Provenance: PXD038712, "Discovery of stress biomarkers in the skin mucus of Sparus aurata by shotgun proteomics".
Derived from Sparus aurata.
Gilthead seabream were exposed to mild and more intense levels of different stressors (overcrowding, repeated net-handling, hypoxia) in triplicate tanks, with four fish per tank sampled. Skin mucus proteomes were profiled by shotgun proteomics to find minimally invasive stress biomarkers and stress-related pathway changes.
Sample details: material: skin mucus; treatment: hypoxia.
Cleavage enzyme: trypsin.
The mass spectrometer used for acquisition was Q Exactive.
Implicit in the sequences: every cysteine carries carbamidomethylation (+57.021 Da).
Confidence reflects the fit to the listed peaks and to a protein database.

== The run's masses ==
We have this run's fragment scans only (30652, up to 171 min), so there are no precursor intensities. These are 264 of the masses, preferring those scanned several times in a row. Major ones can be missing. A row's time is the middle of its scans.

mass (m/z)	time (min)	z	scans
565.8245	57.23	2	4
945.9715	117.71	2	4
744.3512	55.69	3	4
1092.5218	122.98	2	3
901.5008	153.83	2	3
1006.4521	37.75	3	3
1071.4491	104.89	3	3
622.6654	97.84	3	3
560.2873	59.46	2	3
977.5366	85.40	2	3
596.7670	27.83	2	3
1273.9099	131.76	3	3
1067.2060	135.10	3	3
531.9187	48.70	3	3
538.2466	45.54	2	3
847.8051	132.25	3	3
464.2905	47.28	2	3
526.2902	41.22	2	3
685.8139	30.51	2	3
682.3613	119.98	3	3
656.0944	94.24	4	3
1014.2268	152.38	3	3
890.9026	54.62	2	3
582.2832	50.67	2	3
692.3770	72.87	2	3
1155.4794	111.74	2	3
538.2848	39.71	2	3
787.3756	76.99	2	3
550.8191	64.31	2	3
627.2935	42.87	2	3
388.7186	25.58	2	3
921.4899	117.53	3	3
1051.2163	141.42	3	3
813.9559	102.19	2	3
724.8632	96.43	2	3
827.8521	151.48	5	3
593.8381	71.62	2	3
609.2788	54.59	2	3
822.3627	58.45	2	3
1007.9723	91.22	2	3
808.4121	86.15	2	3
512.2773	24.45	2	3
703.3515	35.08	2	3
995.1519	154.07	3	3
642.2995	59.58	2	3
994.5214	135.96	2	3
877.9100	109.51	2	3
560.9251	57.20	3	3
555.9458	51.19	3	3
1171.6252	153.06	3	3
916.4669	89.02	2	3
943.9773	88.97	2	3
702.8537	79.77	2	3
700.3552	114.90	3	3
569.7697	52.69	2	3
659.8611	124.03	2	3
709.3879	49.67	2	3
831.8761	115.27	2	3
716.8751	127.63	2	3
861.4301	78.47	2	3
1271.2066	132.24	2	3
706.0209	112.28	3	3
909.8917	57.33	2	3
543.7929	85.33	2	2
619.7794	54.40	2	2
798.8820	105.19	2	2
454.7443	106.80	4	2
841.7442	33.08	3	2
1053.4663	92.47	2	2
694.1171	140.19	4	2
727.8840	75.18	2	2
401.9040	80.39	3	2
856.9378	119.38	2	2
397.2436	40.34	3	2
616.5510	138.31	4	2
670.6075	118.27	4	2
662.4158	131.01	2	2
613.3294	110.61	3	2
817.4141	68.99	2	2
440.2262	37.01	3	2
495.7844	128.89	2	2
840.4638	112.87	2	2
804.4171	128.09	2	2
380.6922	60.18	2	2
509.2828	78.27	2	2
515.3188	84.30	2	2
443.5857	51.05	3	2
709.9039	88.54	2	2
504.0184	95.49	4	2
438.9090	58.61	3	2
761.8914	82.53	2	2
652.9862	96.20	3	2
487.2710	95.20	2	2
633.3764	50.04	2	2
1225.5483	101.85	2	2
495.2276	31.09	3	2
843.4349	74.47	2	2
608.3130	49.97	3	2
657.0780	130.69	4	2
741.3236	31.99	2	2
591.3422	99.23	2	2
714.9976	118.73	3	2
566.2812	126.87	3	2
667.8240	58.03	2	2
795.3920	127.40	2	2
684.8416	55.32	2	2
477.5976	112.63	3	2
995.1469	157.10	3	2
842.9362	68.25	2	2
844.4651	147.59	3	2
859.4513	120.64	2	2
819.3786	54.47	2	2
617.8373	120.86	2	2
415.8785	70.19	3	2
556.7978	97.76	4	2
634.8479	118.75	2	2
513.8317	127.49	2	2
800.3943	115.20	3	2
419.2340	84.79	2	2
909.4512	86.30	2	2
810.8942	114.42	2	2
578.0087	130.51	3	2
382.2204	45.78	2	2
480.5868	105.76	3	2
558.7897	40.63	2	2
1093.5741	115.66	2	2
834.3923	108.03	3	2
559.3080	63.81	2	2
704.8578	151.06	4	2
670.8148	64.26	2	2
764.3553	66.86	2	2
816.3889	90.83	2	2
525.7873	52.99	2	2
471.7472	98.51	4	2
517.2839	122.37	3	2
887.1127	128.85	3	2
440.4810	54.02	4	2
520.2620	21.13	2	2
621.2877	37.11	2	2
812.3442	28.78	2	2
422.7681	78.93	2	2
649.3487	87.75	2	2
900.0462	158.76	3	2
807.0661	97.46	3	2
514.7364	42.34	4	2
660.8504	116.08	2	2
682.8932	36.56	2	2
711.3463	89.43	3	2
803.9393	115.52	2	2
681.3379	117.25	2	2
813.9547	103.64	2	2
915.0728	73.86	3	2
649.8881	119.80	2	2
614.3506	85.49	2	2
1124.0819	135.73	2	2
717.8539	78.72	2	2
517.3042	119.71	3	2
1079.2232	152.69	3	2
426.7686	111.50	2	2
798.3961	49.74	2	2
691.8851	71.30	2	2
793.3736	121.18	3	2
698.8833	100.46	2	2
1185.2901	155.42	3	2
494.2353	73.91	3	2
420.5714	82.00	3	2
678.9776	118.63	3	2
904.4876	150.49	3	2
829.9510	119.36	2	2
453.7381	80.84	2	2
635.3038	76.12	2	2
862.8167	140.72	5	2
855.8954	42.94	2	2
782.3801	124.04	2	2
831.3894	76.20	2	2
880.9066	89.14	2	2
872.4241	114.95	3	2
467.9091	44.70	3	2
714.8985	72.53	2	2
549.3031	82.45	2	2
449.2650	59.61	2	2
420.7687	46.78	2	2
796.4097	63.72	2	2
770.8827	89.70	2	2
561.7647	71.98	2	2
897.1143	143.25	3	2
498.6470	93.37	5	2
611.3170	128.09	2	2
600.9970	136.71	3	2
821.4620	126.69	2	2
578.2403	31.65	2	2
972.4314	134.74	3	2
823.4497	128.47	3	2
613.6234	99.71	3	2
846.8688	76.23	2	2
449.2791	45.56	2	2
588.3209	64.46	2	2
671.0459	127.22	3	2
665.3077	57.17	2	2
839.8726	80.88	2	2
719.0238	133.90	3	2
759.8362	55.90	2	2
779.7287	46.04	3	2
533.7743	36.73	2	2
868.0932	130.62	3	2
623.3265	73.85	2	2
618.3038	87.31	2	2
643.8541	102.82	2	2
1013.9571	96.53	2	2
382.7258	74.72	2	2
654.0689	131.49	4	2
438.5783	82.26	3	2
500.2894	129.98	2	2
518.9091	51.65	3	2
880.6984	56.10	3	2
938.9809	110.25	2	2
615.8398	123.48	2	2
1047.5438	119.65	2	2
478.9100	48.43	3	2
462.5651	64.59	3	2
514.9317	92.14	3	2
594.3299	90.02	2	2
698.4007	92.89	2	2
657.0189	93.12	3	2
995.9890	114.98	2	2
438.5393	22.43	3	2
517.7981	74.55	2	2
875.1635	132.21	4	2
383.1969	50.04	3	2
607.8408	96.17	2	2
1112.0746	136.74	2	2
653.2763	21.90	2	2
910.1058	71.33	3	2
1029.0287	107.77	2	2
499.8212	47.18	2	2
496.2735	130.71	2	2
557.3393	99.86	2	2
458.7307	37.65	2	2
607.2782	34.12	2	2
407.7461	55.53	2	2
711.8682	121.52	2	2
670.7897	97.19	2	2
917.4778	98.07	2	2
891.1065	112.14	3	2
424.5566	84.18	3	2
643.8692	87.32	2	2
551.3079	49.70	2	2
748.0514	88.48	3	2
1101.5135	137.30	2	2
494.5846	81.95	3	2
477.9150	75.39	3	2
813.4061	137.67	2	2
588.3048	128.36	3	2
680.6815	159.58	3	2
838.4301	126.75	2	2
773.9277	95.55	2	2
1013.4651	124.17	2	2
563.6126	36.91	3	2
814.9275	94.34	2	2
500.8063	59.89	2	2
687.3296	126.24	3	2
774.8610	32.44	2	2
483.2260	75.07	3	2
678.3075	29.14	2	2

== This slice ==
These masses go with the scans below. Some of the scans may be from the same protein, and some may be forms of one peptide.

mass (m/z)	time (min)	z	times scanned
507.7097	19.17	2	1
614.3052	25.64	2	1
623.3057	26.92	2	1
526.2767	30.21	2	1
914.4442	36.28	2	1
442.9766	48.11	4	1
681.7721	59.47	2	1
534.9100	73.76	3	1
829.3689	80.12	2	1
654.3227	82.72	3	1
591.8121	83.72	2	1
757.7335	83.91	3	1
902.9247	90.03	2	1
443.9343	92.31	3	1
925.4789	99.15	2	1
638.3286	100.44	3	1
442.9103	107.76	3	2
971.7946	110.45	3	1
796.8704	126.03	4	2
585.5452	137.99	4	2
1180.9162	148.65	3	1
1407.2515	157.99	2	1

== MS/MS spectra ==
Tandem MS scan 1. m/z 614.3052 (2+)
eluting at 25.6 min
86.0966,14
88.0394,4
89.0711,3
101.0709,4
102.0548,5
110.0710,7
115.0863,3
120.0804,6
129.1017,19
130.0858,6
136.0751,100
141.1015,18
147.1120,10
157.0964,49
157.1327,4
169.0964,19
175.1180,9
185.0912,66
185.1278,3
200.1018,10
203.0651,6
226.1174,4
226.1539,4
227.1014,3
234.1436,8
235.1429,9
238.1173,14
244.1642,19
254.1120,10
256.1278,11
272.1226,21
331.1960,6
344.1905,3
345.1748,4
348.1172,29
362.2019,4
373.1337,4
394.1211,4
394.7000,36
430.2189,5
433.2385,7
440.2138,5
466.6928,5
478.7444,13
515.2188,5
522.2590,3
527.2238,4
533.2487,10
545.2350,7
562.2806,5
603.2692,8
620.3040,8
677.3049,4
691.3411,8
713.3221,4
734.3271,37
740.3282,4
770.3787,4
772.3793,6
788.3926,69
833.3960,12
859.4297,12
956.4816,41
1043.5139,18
Likeliest peptide: SPSPAPAGTMSPK, 0.99
Peak assignments: 129.1017 = y1-H2O | 130.0858 = y1-NH3 | 141.1015 = int. PA-CO | 147.1120 = y1 | 157.0964 = a2 | 169.0964 = int. PA | 185.0912 = b2 | 226.1174 = int. PAG | 226.1539 = y2-H2O | 238.1173 = int. SPA-H2O | 244.1642 = y2 | 254.1120 = b3-H2O | 256.1278 = int. SPA | 272.1226 = b3 | 331.1960 = y3 | 394.7000 = y8^2 | 430.2189 = y9^2 | 440.2138 = b5 | 478.7444 = y10^2 | 522.2590 = y11^2 | 545.2350 = int. PAGTMS | 620.3040 = y6 | 691.3411 = y7 | 770.3787 = y8-H2O | 788.3926 = y8 | 859.4297 = y9 | 956.4816 = y10 | 1043.5139 = y11

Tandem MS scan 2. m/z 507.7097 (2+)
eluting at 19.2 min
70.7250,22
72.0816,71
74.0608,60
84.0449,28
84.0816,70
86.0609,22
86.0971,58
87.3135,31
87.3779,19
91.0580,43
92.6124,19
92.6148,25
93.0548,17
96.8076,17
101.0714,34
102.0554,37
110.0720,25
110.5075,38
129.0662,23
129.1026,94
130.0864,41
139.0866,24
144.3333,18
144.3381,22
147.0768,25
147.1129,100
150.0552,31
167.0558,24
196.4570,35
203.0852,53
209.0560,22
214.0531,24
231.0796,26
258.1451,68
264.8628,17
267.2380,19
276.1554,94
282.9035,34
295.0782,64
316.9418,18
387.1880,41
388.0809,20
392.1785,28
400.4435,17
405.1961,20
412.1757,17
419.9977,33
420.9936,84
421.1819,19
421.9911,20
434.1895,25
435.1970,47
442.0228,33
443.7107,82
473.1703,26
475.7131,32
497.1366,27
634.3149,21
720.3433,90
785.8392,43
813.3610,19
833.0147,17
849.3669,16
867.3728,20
Likeliest peptide: M[Oxidation]M[Oxidation]SDLEEK, 0.99
Peak assignments: 84.0449 = imm(E-H2O) | 84.0816 = imm(K-NH3) | 86.0971 = imm(L/I) | 102.0554 = imm(E) | 129.1026 = y1-H2O | 130.0864 = y1-NH3 | 147.1129 = y1 | 231.0796 = b2-CH4SO | 258.1451 = y2-H2O | 276.1554 = y2 | 295.0782 = b2 | 387.1880 = y3-H2O | 405.1961 = y3 | 434.1895 = y7^2 | 475.7131 = precursor-CH4SO^2 | 497.1366 = b4 | 720.3433 = y6 | 849.3669 = y7-H2O | 867.3728 = y7

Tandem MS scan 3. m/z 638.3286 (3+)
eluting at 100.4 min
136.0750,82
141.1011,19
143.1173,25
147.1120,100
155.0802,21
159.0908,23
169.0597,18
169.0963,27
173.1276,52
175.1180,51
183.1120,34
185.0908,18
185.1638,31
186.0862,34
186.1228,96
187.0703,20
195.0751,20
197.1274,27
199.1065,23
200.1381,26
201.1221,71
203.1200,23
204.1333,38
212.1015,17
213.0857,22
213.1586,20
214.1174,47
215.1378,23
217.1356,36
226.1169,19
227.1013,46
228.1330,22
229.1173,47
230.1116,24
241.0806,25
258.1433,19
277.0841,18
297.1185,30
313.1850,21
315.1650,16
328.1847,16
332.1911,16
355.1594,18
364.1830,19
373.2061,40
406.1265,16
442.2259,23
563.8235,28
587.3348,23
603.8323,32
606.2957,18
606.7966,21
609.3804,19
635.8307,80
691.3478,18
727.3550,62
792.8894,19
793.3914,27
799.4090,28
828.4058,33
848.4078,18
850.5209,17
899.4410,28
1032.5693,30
Likeliest peptide: NVVEVVSSSLATPEQPEK, 0.90
Peak assignments: 147.1120 = y1 | 186.1228 = a2 | 214.1174 = b2 | 258.1433 = y2-H2O | 313.1850 = b3 | 328.1847 = int. VVE | 355.1594 = int. PEQ | 364.1830 = y6^2 | 373.2061 = y3 | 442.2259 = b4 | 727.3550 = y6 | 828.4058 = y7 | 899.4410 = y8

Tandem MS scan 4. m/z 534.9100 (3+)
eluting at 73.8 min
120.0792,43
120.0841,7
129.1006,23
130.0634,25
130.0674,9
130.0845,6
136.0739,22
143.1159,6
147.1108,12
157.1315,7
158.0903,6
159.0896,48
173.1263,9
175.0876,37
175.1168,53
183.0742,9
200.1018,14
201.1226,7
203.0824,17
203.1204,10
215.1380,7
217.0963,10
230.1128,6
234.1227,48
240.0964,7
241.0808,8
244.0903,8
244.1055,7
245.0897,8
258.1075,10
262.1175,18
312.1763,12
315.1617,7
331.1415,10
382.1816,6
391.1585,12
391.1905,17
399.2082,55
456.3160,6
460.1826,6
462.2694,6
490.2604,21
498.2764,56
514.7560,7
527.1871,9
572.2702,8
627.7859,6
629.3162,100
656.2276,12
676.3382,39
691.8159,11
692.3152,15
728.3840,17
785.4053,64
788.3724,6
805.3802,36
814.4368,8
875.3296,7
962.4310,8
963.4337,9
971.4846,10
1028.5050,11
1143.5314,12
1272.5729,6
Likeliest peptide: [Acetyl]-MDQASGGEDPNKPSK, 0.90
Peak assignments: 130.0845 = y1-NH3 | 147.1108 = y1 | 514.7560 = y10^2 | 971.4846 = y9 | 1028.5050 = y10

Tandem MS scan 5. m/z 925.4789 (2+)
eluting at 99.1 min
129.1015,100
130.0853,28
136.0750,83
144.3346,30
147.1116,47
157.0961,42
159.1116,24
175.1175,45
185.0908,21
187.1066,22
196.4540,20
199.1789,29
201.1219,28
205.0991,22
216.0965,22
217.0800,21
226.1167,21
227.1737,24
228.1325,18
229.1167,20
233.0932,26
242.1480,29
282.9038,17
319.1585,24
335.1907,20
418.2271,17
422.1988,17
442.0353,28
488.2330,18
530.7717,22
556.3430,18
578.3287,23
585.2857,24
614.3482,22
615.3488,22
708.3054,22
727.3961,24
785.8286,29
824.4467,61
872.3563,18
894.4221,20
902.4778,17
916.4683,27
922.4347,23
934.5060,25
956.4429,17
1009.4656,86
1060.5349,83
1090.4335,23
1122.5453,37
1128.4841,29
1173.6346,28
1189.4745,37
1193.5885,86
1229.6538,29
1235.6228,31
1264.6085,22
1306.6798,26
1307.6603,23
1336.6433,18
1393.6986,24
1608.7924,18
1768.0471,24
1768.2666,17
Likeliest peptide: QLNTSIAISTLTSGQCR, 0.99
Peak assignments: 175.1175 = y1 | 242.1480 = b2 | 708.3054 = y6 | 824.4467 = b8-NH3 | 916.4683 = precursor-H2O^2 | 922.4347 = y8 | 1009.4656 = y9 | 1122.5453 = y10 | 1193.5885 = y11 | 1306.6798 = y12 | 1393.6986 = y13 | 1608.7924 = y15

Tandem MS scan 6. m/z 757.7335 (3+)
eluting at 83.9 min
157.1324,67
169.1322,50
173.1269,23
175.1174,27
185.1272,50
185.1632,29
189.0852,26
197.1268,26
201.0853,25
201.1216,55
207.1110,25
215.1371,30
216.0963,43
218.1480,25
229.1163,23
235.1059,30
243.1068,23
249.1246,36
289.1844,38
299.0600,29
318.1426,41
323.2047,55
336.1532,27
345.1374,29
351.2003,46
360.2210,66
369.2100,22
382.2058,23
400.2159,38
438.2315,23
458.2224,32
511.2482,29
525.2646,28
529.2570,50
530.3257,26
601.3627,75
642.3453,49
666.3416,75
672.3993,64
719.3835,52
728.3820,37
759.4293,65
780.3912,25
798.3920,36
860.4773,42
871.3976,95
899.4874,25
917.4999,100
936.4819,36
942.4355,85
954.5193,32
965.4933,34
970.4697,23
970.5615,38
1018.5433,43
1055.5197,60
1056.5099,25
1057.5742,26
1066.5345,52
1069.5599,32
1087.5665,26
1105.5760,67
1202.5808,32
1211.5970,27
Likeliest peptide: ALSGAELSSPGPVSTGTSAAAVAAAK, 0.99
Peak assignments: 157.1324 = a2 | 169.1322 = int. PV-CO | 185.1272 = b2 | 189.0852 = int. ST | 197.1268 = int. PV | 201.0853 = int. AE | 201.1216 = y2-NH3 | 216.0963 = int. SGA | 218.1480 = y2 | 289.1844 = y3 | 345.1374 = int. SGAE | 351.2003 = int. PGPV | 360.2210 = y4 | 382.2058 = b5-H2O | 400.2159 = b5 | 438.2315 = int. PGPVS | 511.2482 = b6-H2O | 529.2570 = b6 | 530.3257 = y6 | 601.3627 = y7 | 642.3453 = b7 | 672.3993 = y8 | 719.3835 = y17-H2O^2 | 728.3820 = y17^2 | 759.4293 = y9 | 798.3920 = b9-H2O | 860.4773 = y10 | 899.4874 = y11-H2O | 917.4999 = y11 | 936.4819 = y21^2 | 970.4697 = b11 | 1018.5433 = y12 | 1087.5665 = y13-H2O | 1105.5760 = y13

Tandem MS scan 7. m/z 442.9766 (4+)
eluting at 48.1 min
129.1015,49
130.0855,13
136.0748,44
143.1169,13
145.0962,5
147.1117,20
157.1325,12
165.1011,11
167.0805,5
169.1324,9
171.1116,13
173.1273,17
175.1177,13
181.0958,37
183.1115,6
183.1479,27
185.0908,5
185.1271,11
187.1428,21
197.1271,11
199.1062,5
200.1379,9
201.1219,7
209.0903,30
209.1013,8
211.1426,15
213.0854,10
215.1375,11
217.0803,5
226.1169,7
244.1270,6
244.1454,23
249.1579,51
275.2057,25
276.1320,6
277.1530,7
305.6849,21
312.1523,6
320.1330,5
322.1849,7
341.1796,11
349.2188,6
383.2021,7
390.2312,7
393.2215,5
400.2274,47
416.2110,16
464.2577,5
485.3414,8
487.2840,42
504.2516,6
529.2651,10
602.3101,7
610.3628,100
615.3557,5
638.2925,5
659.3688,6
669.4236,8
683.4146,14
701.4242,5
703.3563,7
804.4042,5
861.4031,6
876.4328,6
Likeliest peptide: EPFQAHLAATTDPDKK, 0.90
Peak assignments: 129.1015 = y1-H2O | 130.0855 = y1-NH3 | 147.1117 = y1 | 199.1062 = a2 | 209.0903 = b2-H2O | 244.1454 = y4^2 | 275.2057 = y2 | 390.2312 = y3 | 487.2840 = y4 | 602.3101 = y5 | 703.3563 = y6 | 804.4042 = y7 | 876.4328 = b8-H2O

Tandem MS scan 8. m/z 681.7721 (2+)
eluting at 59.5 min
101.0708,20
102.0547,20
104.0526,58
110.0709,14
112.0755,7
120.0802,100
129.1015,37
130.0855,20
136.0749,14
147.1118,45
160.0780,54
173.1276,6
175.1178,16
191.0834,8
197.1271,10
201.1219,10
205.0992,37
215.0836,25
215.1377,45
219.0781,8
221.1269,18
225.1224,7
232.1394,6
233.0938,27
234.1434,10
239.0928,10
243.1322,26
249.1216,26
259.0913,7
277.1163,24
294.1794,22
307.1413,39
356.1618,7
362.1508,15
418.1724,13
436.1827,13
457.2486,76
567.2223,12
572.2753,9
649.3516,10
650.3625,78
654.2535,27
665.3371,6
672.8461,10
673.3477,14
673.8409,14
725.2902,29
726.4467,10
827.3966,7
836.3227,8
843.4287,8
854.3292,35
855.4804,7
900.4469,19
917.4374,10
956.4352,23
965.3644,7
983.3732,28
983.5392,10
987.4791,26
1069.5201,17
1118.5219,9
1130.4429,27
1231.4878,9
Likeliest peptide: MTFEEASMECK, 0.99
Peak assignments: 102.0547 = imm(E) | 104.0526 = imm(M) | 120.0802 = imm(F) | 129.1015 = y1-H2O | 130.0855 = y1-NH3 | 147.1118 = y1 | 191.0834 = int. SM-CO | 205.0992 = a2 | 215.0836 = b2-H2O | 219.0781 = int. SM | 221.1269 = int. TF-CO | 233.0938 = b2 | 249.1216 = int. TF | 259.0913 = int. EE | 277.1163 = int. FE | 307.1413 = y2 | 362.1508 = b3-H2O | 418.1724 = y3-H2O | 436.1827 = y3 | 567.2223 = y4 | 654.2535 = y5 | 725.2902 = y6 | 836.3227 = y7-H2O | 854.3292 = y7 | 965.3644 = y8-H2O | 983.3732 = y8 | 1130.4429 = y9 | 1231.4878 = y10

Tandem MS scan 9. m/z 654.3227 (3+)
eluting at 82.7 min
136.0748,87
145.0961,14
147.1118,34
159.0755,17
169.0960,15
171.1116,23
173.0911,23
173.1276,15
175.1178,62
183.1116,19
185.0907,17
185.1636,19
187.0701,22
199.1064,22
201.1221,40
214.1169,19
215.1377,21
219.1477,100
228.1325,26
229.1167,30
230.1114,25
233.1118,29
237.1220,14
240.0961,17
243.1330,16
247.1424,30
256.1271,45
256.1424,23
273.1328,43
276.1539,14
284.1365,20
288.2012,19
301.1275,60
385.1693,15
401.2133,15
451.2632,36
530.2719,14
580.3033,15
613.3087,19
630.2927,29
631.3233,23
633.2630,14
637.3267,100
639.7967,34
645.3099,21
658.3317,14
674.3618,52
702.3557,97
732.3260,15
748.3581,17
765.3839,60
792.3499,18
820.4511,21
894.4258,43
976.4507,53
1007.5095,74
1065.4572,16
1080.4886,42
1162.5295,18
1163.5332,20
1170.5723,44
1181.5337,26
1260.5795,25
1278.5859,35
Likeliest peptide: RMIETAPWGDDQATIEK, 0.90
Peak assignments: 147.1118 = y1 | 276.1539 = y2 | 530.2719 = b4 | 613.3087 = b5-H2O | 630.2927 = y11^2 | 631.3233 = b5 | 674.3618 = a6 | 702.3557 = b6 | 976.4507 = y9 | 1162.5295 = y10 | 1163.5332 = y10+i

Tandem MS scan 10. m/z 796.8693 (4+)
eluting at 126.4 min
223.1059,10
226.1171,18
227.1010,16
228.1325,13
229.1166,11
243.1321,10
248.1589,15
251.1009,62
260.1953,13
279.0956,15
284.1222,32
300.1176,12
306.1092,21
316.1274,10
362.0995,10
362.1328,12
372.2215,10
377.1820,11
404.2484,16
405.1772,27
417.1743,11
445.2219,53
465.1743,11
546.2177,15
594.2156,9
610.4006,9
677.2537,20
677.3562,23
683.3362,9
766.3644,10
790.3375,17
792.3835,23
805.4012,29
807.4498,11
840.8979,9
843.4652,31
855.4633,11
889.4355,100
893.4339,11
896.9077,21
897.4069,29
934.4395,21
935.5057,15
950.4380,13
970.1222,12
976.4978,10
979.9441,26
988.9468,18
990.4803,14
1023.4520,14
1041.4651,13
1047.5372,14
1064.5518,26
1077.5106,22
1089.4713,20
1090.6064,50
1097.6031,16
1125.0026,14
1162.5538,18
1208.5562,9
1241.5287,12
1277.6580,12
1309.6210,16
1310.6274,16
Likeliest peptide: DYWETLKPASGRPMCPSMSTPDSWGVTK, 0.90
Peak assignments: 248.1589 = y2 | 251.1009 = a2 | 279.0956 = b2 | 300.1176 = int. PDS | 306.1092 = int. SMS | 316.1274 = int. WE | 404.2484 = y4 | 417.1743 = int. WET | 445.2219 = y8^2 | 465.1743 = b3 | 594.2156 = b4 | 677.2537 = b5-H2O | 677.3562 = y6 | 790.3375 = b6-H2O | 792.3835 = y7 | 889.4355 = y8 | 896.9077 = b15^2 | 897.4069 = b15^2+i | 979.9441 = b17-H2O^2 | 988.9468 = b17^2 | 990.4803 = y9 | 1077.5106 = y10 | 1089.4713 = b19-NH3^2 | 1125.0026 = y21^2 | 1208.5562 = y11

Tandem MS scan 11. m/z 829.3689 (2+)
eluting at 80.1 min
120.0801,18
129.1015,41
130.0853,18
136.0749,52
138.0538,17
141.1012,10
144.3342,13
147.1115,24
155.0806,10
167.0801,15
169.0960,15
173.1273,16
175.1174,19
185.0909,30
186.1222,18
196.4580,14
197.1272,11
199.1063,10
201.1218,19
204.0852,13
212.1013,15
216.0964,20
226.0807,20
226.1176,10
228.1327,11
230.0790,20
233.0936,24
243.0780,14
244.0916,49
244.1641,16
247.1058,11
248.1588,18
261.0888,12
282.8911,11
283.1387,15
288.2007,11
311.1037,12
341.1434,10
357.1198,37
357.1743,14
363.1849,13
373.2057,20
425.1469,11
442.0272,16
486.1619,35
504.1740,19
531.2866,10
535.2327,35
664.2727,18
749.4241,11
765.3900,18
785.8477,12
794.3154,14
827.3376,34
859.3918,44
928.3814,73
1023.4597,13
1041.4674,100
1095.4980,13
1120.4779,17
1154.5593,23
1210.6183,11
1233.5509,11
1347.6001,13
Likeliest peptide: EMNEILTYEGDDTK, 0.99
Peak assignments: 129.1015 = y1-H2O | 130.0853 = y1-NH3 | 136.0749 = imm(Y) | 147.1115 = y1 | 216.0964 = int. NE-CO | 226.0807 = int. NE-H2O | 233.0936 = a2 | 243.0780 = b2-H2O | 244.0916 = int. NE | 248.1588 = y2 | 261.0888 = b2 | 357.1198 = b3-H2O | 357.1743 = int. NEI | 363.1849 = y3 | 486.1619 = b4-H2O | 504.1740 = b4 | 535.2327 = y5 | 664.2727 = y6 | 827.3376 = y7 | 928.3814 = y8 | 1023.4597 = y9-H2O | 1041.4674 = y9 | 1154.5593 = y10

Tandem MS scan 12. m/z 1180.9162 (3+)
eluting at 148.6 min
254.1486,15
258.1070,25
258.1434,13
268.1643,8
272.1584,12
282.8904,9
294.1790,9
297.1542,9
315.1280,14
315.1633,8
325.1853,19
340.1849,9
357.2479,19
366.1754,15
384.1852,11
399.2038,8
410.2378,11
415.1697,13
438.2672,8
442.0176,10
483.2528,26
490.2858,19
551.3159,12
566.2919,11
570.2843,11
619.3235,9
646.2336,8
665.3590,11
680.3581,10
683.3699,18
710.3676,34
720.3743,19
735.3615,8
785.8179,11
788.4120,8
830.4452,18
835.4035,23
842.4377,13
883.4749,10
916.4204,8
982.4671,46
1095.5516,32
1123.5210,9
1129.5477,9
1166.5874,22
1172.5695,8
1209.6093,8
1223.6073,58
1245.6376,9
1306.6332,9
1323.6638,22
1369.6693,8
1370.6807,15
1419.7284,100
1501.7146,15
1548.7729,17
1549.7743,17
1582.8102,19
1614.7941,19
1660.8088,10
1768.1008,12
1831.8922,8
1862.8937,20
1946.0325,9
Likeliest peptide: RFSSISITVSPPDMFDDHSPVGAIFDTETLEK at M+2, 0.90
Peak assignments: 254.1486 = int. PVG | 258.1434 = y2-H2O | 325.1853 = int. PVGA | 438.2672 = int. PVGAI | 490.2858 = y4 | 619.3235 = y5 | 710.3676 = y13^2 | 720.3743 = y6 | 835.4035 = y7 | 982.4671 = y8 | 1095.5516 = y9 | 1166.5874 = y10 | 1223.6073 = y11 | 1370.6807 = b13-NH3 | 1419.7284 = y13 | 1501.7146 = b14-NH3

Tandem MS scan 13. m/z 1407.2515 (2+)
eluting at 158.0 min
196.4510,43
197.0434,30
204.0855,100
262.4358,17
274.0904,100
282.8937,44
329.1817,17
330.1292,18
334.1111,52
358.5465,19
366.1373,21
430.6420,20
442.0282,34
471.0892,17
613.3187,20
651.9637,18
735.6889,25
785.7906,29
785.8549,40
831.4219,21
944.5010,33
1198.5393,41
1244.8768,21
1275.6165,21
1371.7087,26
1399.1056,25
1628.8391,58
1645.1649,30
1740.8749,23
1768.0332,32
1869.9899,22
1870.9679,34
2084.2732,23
Likeliest peptide: LLEEQFALLQGTVAEAENIIQDAVAK, 0.60
Peak assignments: 613.3187 = b5 | 831.4219 = b7 | 944.5010 = b8 | 1371.7087 = y13 | 1628.8391 = y16 | 1869.9899 = y18

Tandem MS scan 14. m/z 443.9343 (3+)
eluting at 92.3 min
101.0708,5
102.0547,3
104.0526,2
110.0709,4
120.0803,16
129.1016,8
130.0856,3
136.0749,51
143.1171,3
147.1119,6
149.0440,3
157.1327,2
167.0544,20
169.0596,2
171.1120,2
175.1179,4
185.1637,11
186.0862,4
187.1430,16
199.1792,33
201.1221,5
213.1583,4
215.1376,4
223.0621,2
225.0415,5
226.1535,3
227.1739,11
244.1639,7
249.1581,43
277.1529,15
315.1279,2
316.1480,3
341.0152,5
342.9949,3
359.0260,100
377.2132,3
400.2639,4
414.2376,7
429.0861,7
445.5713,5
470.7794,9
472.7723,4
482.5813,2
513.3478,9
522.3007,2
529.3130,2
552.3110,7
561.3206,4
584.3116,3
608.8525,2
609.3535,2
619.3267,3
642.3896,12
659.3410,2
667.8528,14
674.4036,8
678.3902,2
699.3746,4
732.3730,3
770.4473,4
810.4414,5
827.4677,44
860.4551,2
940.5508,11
Likeliest peptide: ILYLGQELRPK, 0.99
Peak assignments: 101.0708 = imm(Q) | 102.0547 = imm(E) | 129.1016 = y1-H2O | 130.0856 = y1-NH3 | 136.0749 = imm(Y) | 147.1119 = y1 | 199.1792 = a2 | 226.1535 = y2-H2O | 227.1739 = b2 | 244.1639 = y2 | 315.1279 = int. GQE | 377.2132 = y6-NH3^2 | 400.2639 = y3 | 414.2376 = y7^2 | 470.7794 = y8^2 | 513.3478 = y4 | 552.3110 = y9^2 | 608.8525 = y10^2 | 609.3535 = y10^2+i | 642.3896 = y5 | 770.4473 = y6 | 810.4414 = y7-NH3 | 827.4677 = y7 | 940.5508 = y8

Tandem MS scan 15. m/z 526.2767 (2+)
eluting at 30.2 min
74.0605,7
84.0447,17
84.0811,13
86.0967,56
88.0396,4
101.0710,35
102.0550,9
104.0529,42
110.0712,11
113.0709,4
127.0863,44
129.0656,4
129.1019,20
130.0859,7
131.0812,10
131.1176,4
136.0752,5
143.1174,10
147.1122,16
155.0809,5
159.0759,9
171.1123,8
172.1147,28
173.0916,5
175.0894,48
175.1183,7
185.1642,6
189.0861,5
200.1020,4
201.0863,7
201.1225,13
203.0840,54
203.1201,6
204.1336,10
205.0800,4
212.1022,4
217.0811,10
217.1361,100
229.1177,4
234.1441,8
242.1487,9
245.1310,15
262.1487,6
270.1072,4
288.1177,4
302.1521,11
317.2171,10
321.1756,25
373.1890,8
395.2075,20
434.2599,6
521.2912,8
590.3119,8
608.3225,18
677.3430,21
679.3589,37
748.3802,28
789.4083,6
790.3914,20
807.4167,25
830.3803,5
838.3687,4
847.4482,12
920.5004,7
Likeliest peptide: MLQASSISSK, 0.99
Peak assignments: 84.0447 = imm(Q-NH3) | 84.0811 = imm(K-NH3) | 86.0967 = imm(L/I) | 101.0710 = imm(Q) | 104.0529 = imm(M) | 129.1019 = y1-H2O | 130.0859 = y1-NH3 | 131.0812 = int. AS-CO | 147.1122 = y1 | 159.0759 = int. AS | 200.1020 = int. QA | 201.1225 = int. SI | 217.1361 = a2 | 234.1441 = y2 | 242.1487 = int. LQ | 245.1310 = b2 | 321.1756 = y3 | 373.1890 = b3 | 395.2075 = y8-H2O^2 | 434.2599 = y4 | 521.2912 = y5 | 590.3119 = y6-H2O | 608.3225 = y6 | 679.3589 = y7 | 789.4083 = y8-H2O | 790.3914 = y8-NH3 | 807.4167 = y8 | 920.5004 = y9

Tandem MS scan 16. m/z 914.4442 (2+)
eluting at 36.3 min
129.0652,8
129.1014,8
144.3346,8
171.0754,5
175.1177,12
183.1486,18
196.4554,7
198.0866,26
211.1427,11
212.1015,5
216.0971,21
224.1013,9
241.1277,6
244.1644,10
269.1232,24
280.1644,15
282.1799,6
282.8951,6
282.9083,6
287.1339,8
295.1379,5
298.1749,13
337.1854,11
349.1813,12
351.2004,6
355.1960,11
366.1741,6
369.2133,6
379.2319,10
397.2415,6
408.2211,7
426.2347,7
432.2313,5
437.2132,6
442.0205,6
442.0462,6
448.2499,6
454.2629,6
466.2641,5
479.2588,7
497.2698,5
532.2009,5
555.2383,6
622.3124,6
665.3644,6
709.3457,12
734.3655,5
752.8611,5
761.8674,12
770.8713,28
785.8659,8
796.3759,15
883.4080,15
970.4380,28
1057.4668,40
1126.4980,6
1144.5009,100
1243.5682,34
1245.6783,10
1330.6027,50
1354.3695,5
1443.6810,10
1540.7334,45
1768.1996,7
Likeliest peptide: no peptide assigned

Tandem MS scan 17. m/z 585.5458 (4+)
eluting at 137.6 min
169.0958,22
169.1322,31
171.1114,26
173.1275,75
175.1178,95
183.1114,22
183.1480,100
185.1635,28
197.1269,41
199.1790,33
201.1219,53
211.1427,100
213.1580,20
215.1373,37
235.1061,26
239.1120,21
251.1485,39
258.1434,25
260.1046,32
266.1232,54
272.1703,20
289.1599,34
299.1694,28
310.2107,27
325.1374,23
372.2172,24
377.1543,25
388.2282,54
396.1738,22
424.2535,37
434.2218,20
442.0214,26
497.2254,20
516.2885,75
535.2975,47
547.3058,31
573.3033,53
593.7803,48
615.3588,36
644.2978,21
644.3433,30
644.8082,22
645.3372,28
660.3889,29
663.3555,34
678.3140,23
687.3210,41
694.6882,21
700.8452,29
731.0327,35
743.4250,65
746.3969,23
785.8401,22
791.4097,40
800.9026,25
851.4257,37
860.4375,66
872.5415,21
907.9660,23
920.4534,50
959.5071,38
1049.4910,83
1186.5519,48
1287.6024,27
Likeliest peptide: MQGAHLTSIITHEEQQFVNR, 0.99
Peak assignments: 175.1178 = y1 | 260.1046 = b2 | 266.1232 = int. GAH | 289.1599 = y2 | 388.2282 = y3 | 535.2975 = y4 | 593.7803 = y9^2 | 644.2978 = y10^2 | 663.3555 = y5 | 700.8452 = y11^2 | 791.4097 = y6 | 800.9026 = y13^2 | 851.4257 = y14^2 | 907.9660 = y15^2 | 920.4534 = y7 | 1049.4910 = y8 | 1186.5519 = y9 | 1287.6024 = y10

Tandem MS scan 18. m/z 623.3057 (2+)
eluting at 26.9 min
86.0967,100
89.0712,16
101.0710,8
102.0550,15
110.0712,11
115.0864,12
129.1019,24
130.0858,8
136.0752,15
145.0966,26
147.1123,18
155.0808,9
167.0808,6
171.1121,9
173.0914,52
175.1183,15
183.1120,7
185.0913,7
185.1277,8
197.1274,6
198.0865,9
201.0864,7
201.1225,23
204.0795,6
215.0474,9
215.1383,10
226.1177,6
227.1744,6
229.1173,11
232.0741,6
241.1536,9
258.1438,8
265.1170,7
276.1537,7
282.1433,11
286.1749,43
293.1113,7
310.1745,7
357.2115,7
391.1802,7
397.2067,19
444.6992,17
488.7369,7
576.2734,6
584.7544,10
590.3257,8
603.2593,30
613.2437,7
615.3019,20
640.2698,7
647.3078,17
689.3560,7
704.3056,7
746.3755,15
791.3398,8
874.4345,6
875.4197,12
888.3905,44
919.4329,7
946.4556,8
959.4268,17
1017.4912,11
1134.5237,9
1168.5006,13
Likeliest peptide: EVAAEVANTEGR, 0.98
Peak assignments: 102.0550 = a1 | 175.1183 = y1 | 201.1225 = a2 | 229.1173 = b2 | 282.1433 = b3-H2O | 576.2734 = y5 | 647.3078 = y6 | 746.3755 = y7 | 875.4197 = y8 | 946.4556 = y9 | 1017.4912 = y10
Probably mixed in: TAIAPSTPDDEK [z=2] - 147.1123 = y1 | 173.0914 = b2 | 276.1537 = y2 | 286.1749 = b3 | 357.2115 = b4 | 391.1802 = y3 | 603.2593 = y5 | 704.3056 = y6 | 791.3398 = y7 | 888.3905 = y8 | 959.4268 = y9

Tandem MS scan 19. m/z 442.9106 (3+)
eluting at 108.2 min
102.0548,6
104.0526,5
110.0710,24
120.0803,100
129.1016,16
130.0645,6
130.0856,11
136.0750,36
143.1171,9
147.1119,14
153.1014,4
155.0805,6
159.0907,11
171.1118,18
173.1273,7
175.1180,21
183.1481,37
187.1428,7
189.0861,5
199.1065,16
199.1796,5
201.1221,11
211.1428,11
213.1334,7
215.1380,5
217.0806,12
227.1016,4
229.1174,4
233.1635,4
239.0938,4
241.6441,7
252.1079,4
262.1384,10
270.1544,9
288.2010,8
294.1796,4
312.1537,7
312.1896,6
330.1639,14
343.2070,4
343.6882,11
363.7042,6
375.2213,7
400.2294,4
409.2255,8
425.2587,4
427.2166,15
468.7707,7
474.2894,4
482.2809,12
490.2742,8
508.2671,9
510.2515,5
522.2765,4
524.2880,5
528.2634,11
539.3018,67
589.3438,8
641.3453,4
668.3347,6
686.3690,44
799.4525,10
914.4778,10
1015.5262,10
Likeliest peptide: TPITDIFGGHIR, 0.99
Peak assignments: 110.0710 = imm(H) | 120.0803 = imm(F) | 171.1118 = a2 | 175.1180 = y1 | 183.1481 = int. PI-CO | 187.1428 = int. IT-CO | 189.0861 = int. TD-CO | 199.1065 = b2 | 201.1221 = int. DI-CO | 211.1428 = int. PI | 213.1334 = y3^2 | 215.1380 = int. IT | 217.0806 = int. TD | 229.1174 = int. DI | 241.6441 = y4^2 | 252.1079 = int. GGH | 270.1544 = y5^2 | 288.2010 = y2 | 294.1796 = b3-H2O | 312.1537 = int. ITD-H2O | 312.1896 = b3 | 330.1639 = int. ITD | 343.6882 = y6^2 | 400.2294 = y7^2 | 409.2255 = y11^3 | 425.2587 = y3 | 427.2166 = int. PITD | 482.2809 = y4 | 508.2671 = y9^2 | 510.2515 = b5-H2O | 522.2765 = y5-NH3 | 528.2634 = b5 | 539.3018 = y5 | 641.3453 = b6 | 686.3690 = y6 | 799.4525 = y7 | 914.4778 = y8 | 1015.5262 = y9

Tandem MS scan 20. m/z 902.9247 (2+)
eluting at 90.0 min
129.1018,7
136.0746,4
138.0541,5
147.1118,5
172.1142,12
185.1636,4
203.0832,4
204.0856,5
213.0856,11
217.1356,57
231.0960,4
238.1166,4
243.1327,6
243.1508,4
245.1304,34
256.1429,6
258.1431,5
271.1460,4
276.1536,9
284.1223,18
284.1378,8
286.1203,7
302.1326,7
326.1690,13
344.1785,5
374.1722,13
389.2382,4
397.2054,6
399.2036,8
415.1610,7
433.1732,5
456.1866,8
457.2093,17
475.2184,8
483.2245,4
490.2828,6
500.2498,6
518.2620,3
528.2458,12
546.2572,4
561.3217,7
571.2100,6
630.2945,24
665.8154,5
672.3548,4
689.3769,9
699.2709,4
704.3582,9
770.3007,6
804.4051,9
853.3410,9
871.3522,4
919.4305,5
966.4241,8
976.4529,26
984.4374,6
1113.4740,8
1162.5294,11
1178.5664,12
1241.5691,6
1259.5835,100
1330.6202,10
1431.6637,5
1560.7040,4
Compared with scan 9, the neutral mass is about 156.11 Da lighter. Recurring here: scan 9's y1, y2, y9, y10 and y11^2. Shifted by that mass: that scan's b5 to 475.2184 (b4 here), b6 to 546.2572 (b5 here).
Likeliest peptide: MIETAPWGDDQATIEK, 0.99
Peak assignments: 129.1018 = y1-H2O | 147.1118 = y1 | 213.0856 = int. ET-H2O | 217.1356 = a2 | 231.0960 = int. ET | 243.1327 = int. IE | 245.1304 = b2 | 256.1429 = int. PW-CO | 258.1431 = y2-H2O | 276.1536 = y2 | 284.1223 = int. ETA-H2O | 284.1378 = int. PW | 302.1326 = int. ETA | 326.1690 = int. IET-H2O | 344.1785 = int. IET | 374.1722 = b3 | 389.2382 = y3 | 456.1866 = int. PWGD | 457.2093 = b4-H2O | 475.2184 = b4 | 490.2828 = y4 | 518.2620 = a5 | 528.2458 = b5-H2O | 546.2572 = b5 | 561.3217 = y5 | 571.2100 = int. PWGDD | 630.2945 = y11^2 | 665.8154 = y12^2 | 672.3548 = y6-NH3 | 689.3769 = y6 | 699.2709 = int. PWGDDQ | 804.4051 = y7 | 919.4305 = y8 | 976.4529 = y9 | 1162.5294 = y10 | 1241.5691 = y11-H2O | 1259.5835 = y11 | 1330.6202 = y12 | 1431.6637 = y13 | 1560.7040 = y14

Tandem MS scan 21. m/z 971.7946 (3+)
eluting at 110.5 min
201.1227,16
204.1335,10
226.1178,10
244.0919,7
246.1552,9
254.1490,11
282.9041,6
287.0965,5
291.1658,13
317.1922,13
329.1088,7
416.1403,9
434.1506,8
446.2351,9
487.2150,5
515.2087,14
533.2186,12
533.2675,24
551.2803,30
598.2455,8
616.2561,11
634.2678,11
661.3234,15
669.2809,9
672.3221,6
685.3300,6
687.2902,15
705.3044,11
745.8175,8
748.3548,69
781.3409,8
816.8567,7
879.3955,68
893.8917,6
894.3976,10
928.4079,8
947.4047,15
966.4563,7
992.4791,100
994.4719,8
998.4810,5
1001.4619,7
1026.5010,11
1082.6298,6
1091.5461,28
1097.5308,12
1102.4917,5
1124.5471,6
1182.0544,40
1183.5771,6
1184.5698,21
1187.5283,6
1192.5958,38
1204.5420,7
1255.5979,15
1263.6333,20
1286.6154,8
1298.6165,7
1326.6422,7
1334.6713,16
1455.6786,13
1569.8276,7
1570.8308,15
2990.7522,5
Likeliest peptide: GIVDTEDRDTLATAEAASAGFRDPYSGK, 0.90
Peak assignments: 204.1335 = y2 | 291.1658 = y3 | 533.2675 = y5-H2O | 551.2803 = y5 | 685.3300 = b13-H2O^2 | 1001.4619 = b9 | 1026.5010 = y9 | 1097.5308 = y10 | 1102.4917 = b10 | 1124.5471 = b22^2 | 1182.0544 = b23^2 | 1184.5698 = y11 | 1255.5979 = y12 | 1286.6154 = b12 | 1326.6422 = y13 | 1455.6786 = y14

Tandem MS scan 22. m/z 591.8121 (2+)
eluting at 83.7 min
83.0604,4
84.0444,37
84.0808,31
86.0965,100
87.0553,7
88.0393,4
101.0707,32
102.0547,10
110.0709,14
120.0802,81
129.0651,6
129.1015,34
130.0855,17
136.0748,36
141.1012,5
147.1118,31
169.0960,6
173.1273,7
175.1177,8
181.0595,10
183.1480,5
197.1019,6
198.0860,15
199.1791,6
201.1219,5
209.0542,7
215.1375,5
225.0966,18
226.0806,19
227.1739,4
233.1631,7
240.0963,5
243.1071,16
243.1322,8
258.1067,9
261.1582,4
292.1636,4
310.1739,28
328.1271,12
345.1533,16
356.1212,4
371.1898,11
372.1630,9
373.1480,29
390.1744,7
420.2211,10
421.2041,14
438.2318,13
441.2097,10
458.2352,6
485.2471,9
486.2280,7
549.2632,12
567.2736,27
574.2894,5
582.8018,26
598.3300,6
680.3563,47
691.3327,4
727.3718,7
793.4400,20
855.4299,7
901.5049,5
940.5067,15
Likeliest peptide: QNFLLEQYK, 0.99
Peak assignments: 84.0444 = imm(E-H2O) | 84.0808 = imm(K-NH3) | 86.0965 = imm(L/I) | 87.0553 = imm(N) | 101.0707 = a1 | 102.0547 = imm(E) | 120.0802 = imm(F) | 129.1015 = y1-H2O | 130.0855 = y1-NH3 | 136.0748 = imm(Y) | 147.1118 = y1 | 199.1791 = int. LL-CO | 215.1375 = int. LE-CO | 225.0966 = b2-H2O | 226.0806 = b2-NH3 | 227.1739 = int. LL | 233.1631 = int. FL-CO | 240.0963 = int. EQ-H2O | 243.1071 = b2 | 243.1322 = int. LE | 258.1067 = int. EQ | 261.1582 = int. FL | 292.1636 = y2-H2O | 310.1739 = y2 | 371.1898 = int. LEQ | 372.1630 = b3-H2O | 373.1480 = b3-NH3 | 390.1744 = b3 | 420.2211 = y3-H2O | 421.2041 = y3-NH3 | 438.2318 = y3 | 485.2471 = b4-H2O | 486.2280 = b4-NH3 | 549.2632 = y4-H2O | 567.2736 = y4 | 582.8018 = precursor-H2O^2 | 598.3300 = b5-H2O | 680.3563 = y5 | 727.3718 = b6-H2O | 793.4400 = y6 | 855.4299 = b7-H2O | 940.5067 = y7

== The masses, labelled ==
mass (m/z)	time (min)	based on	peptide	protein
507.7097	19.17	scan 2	M[Oxidation]M[Oxidation]SDLEEK	DSP
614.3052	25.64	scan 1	SPSPAPAGTMSPK	HIP1R
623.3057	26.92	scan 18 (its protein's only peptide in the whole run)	EVAAEVANTEGR	si:ch211-197h24.6 (rests on one peptide)
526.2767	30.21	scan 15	MLQASSISSK	DSP
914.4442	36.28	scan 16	not assigned	-
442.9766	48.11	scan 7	EPFQAHLAATTDPDKK	CARS1
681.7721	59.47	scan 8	MTFEEASMECK	Versican core protein (A0A671YAQ8)
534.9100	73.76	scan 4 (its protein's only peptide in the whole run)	[Acetyl]-MDQASGGEDPNKPSK	DIAPH2 (rests on one peptide)
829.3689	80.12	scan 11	EMNEILTYEGDDTK	DSP
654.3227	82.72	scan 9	RMIETAPWGDDQATIEK	DSP
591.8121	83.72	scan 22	QNFLLEQYK	CARS1
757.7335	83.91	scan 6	ALSGAELSSPGPVSTGTSAAAVAAAK	USP10
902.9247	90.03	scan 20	MIETAPWGDDQATIEK	DSP
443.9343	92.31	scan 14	ILYLGQELRPK	HIP1R
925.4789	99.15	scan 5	QLNTSIAISTLTSGQCR	HIP1R
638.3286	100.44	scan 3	NVVEVVSSSLATPEQPEK	USP10
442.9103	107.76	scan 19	TPITDIFGGHIR	USP10
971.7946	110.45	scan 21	GIVDTEDRDTLATAEAASAGFRDPYSGK	DSP
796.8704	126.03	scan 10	DYWETLKPASGRPMCPSMSTPDSWGVTK	Betaine-homocysteine methyltransferase (A0A671VFF0)
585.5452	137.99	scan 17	MQGAHLTSIITHEEQQFVNR	Versican core protein (A0A671YAQ8)
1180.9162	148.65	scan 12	RFSSISITVSPPDMFDDHSPVGAIFDTETLEK at M+2	DSP
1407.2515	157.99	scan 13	LLEEQFALLQGTVAEAENIIQDAVAK (uncertain)	HIP1R, if the peptide is right

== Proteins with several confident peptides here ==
- Scans 1, 5 and 14: 3 peptides of Huntingtin-interacting protein 1-related protein (HIP1R, A0A671UVC0). These scans cover residues 196-212, 771-781 and 1027-1039 of its 1069 residues. Scan 13 may belong here too.
- Scans 2, 9, 11, 12, 15, 20 and 21: 7 peptides of Desmoplakin (DSP, A0A671Y523). These scans cover residues 197-213, 316-323, 1921-1948, 2245-2258, 2446-2477 and 2649-2658 of its 2715 residues.
- Scans 3, 6 and 19: 3 peptides of Ubiquitin carboxyl-terminal hydrolase (USP10, A0A671XR58). These scans cover residues 209-234, 428-445 and 671-682 of its 869 residues.
- Scans 7 and 22: 2 peptides of Cysteine--tRNA ligase, cytoplasmic (CARS1, A0A671X7Q2). These scans cover residues 195-203 and 221-236 of its 832 residues.
- Scans 8 and 17: 2 peptides of Versican core protein (A0A671YAQ8). These scans cover residues 257-267 and 454-473 of its 632 residues.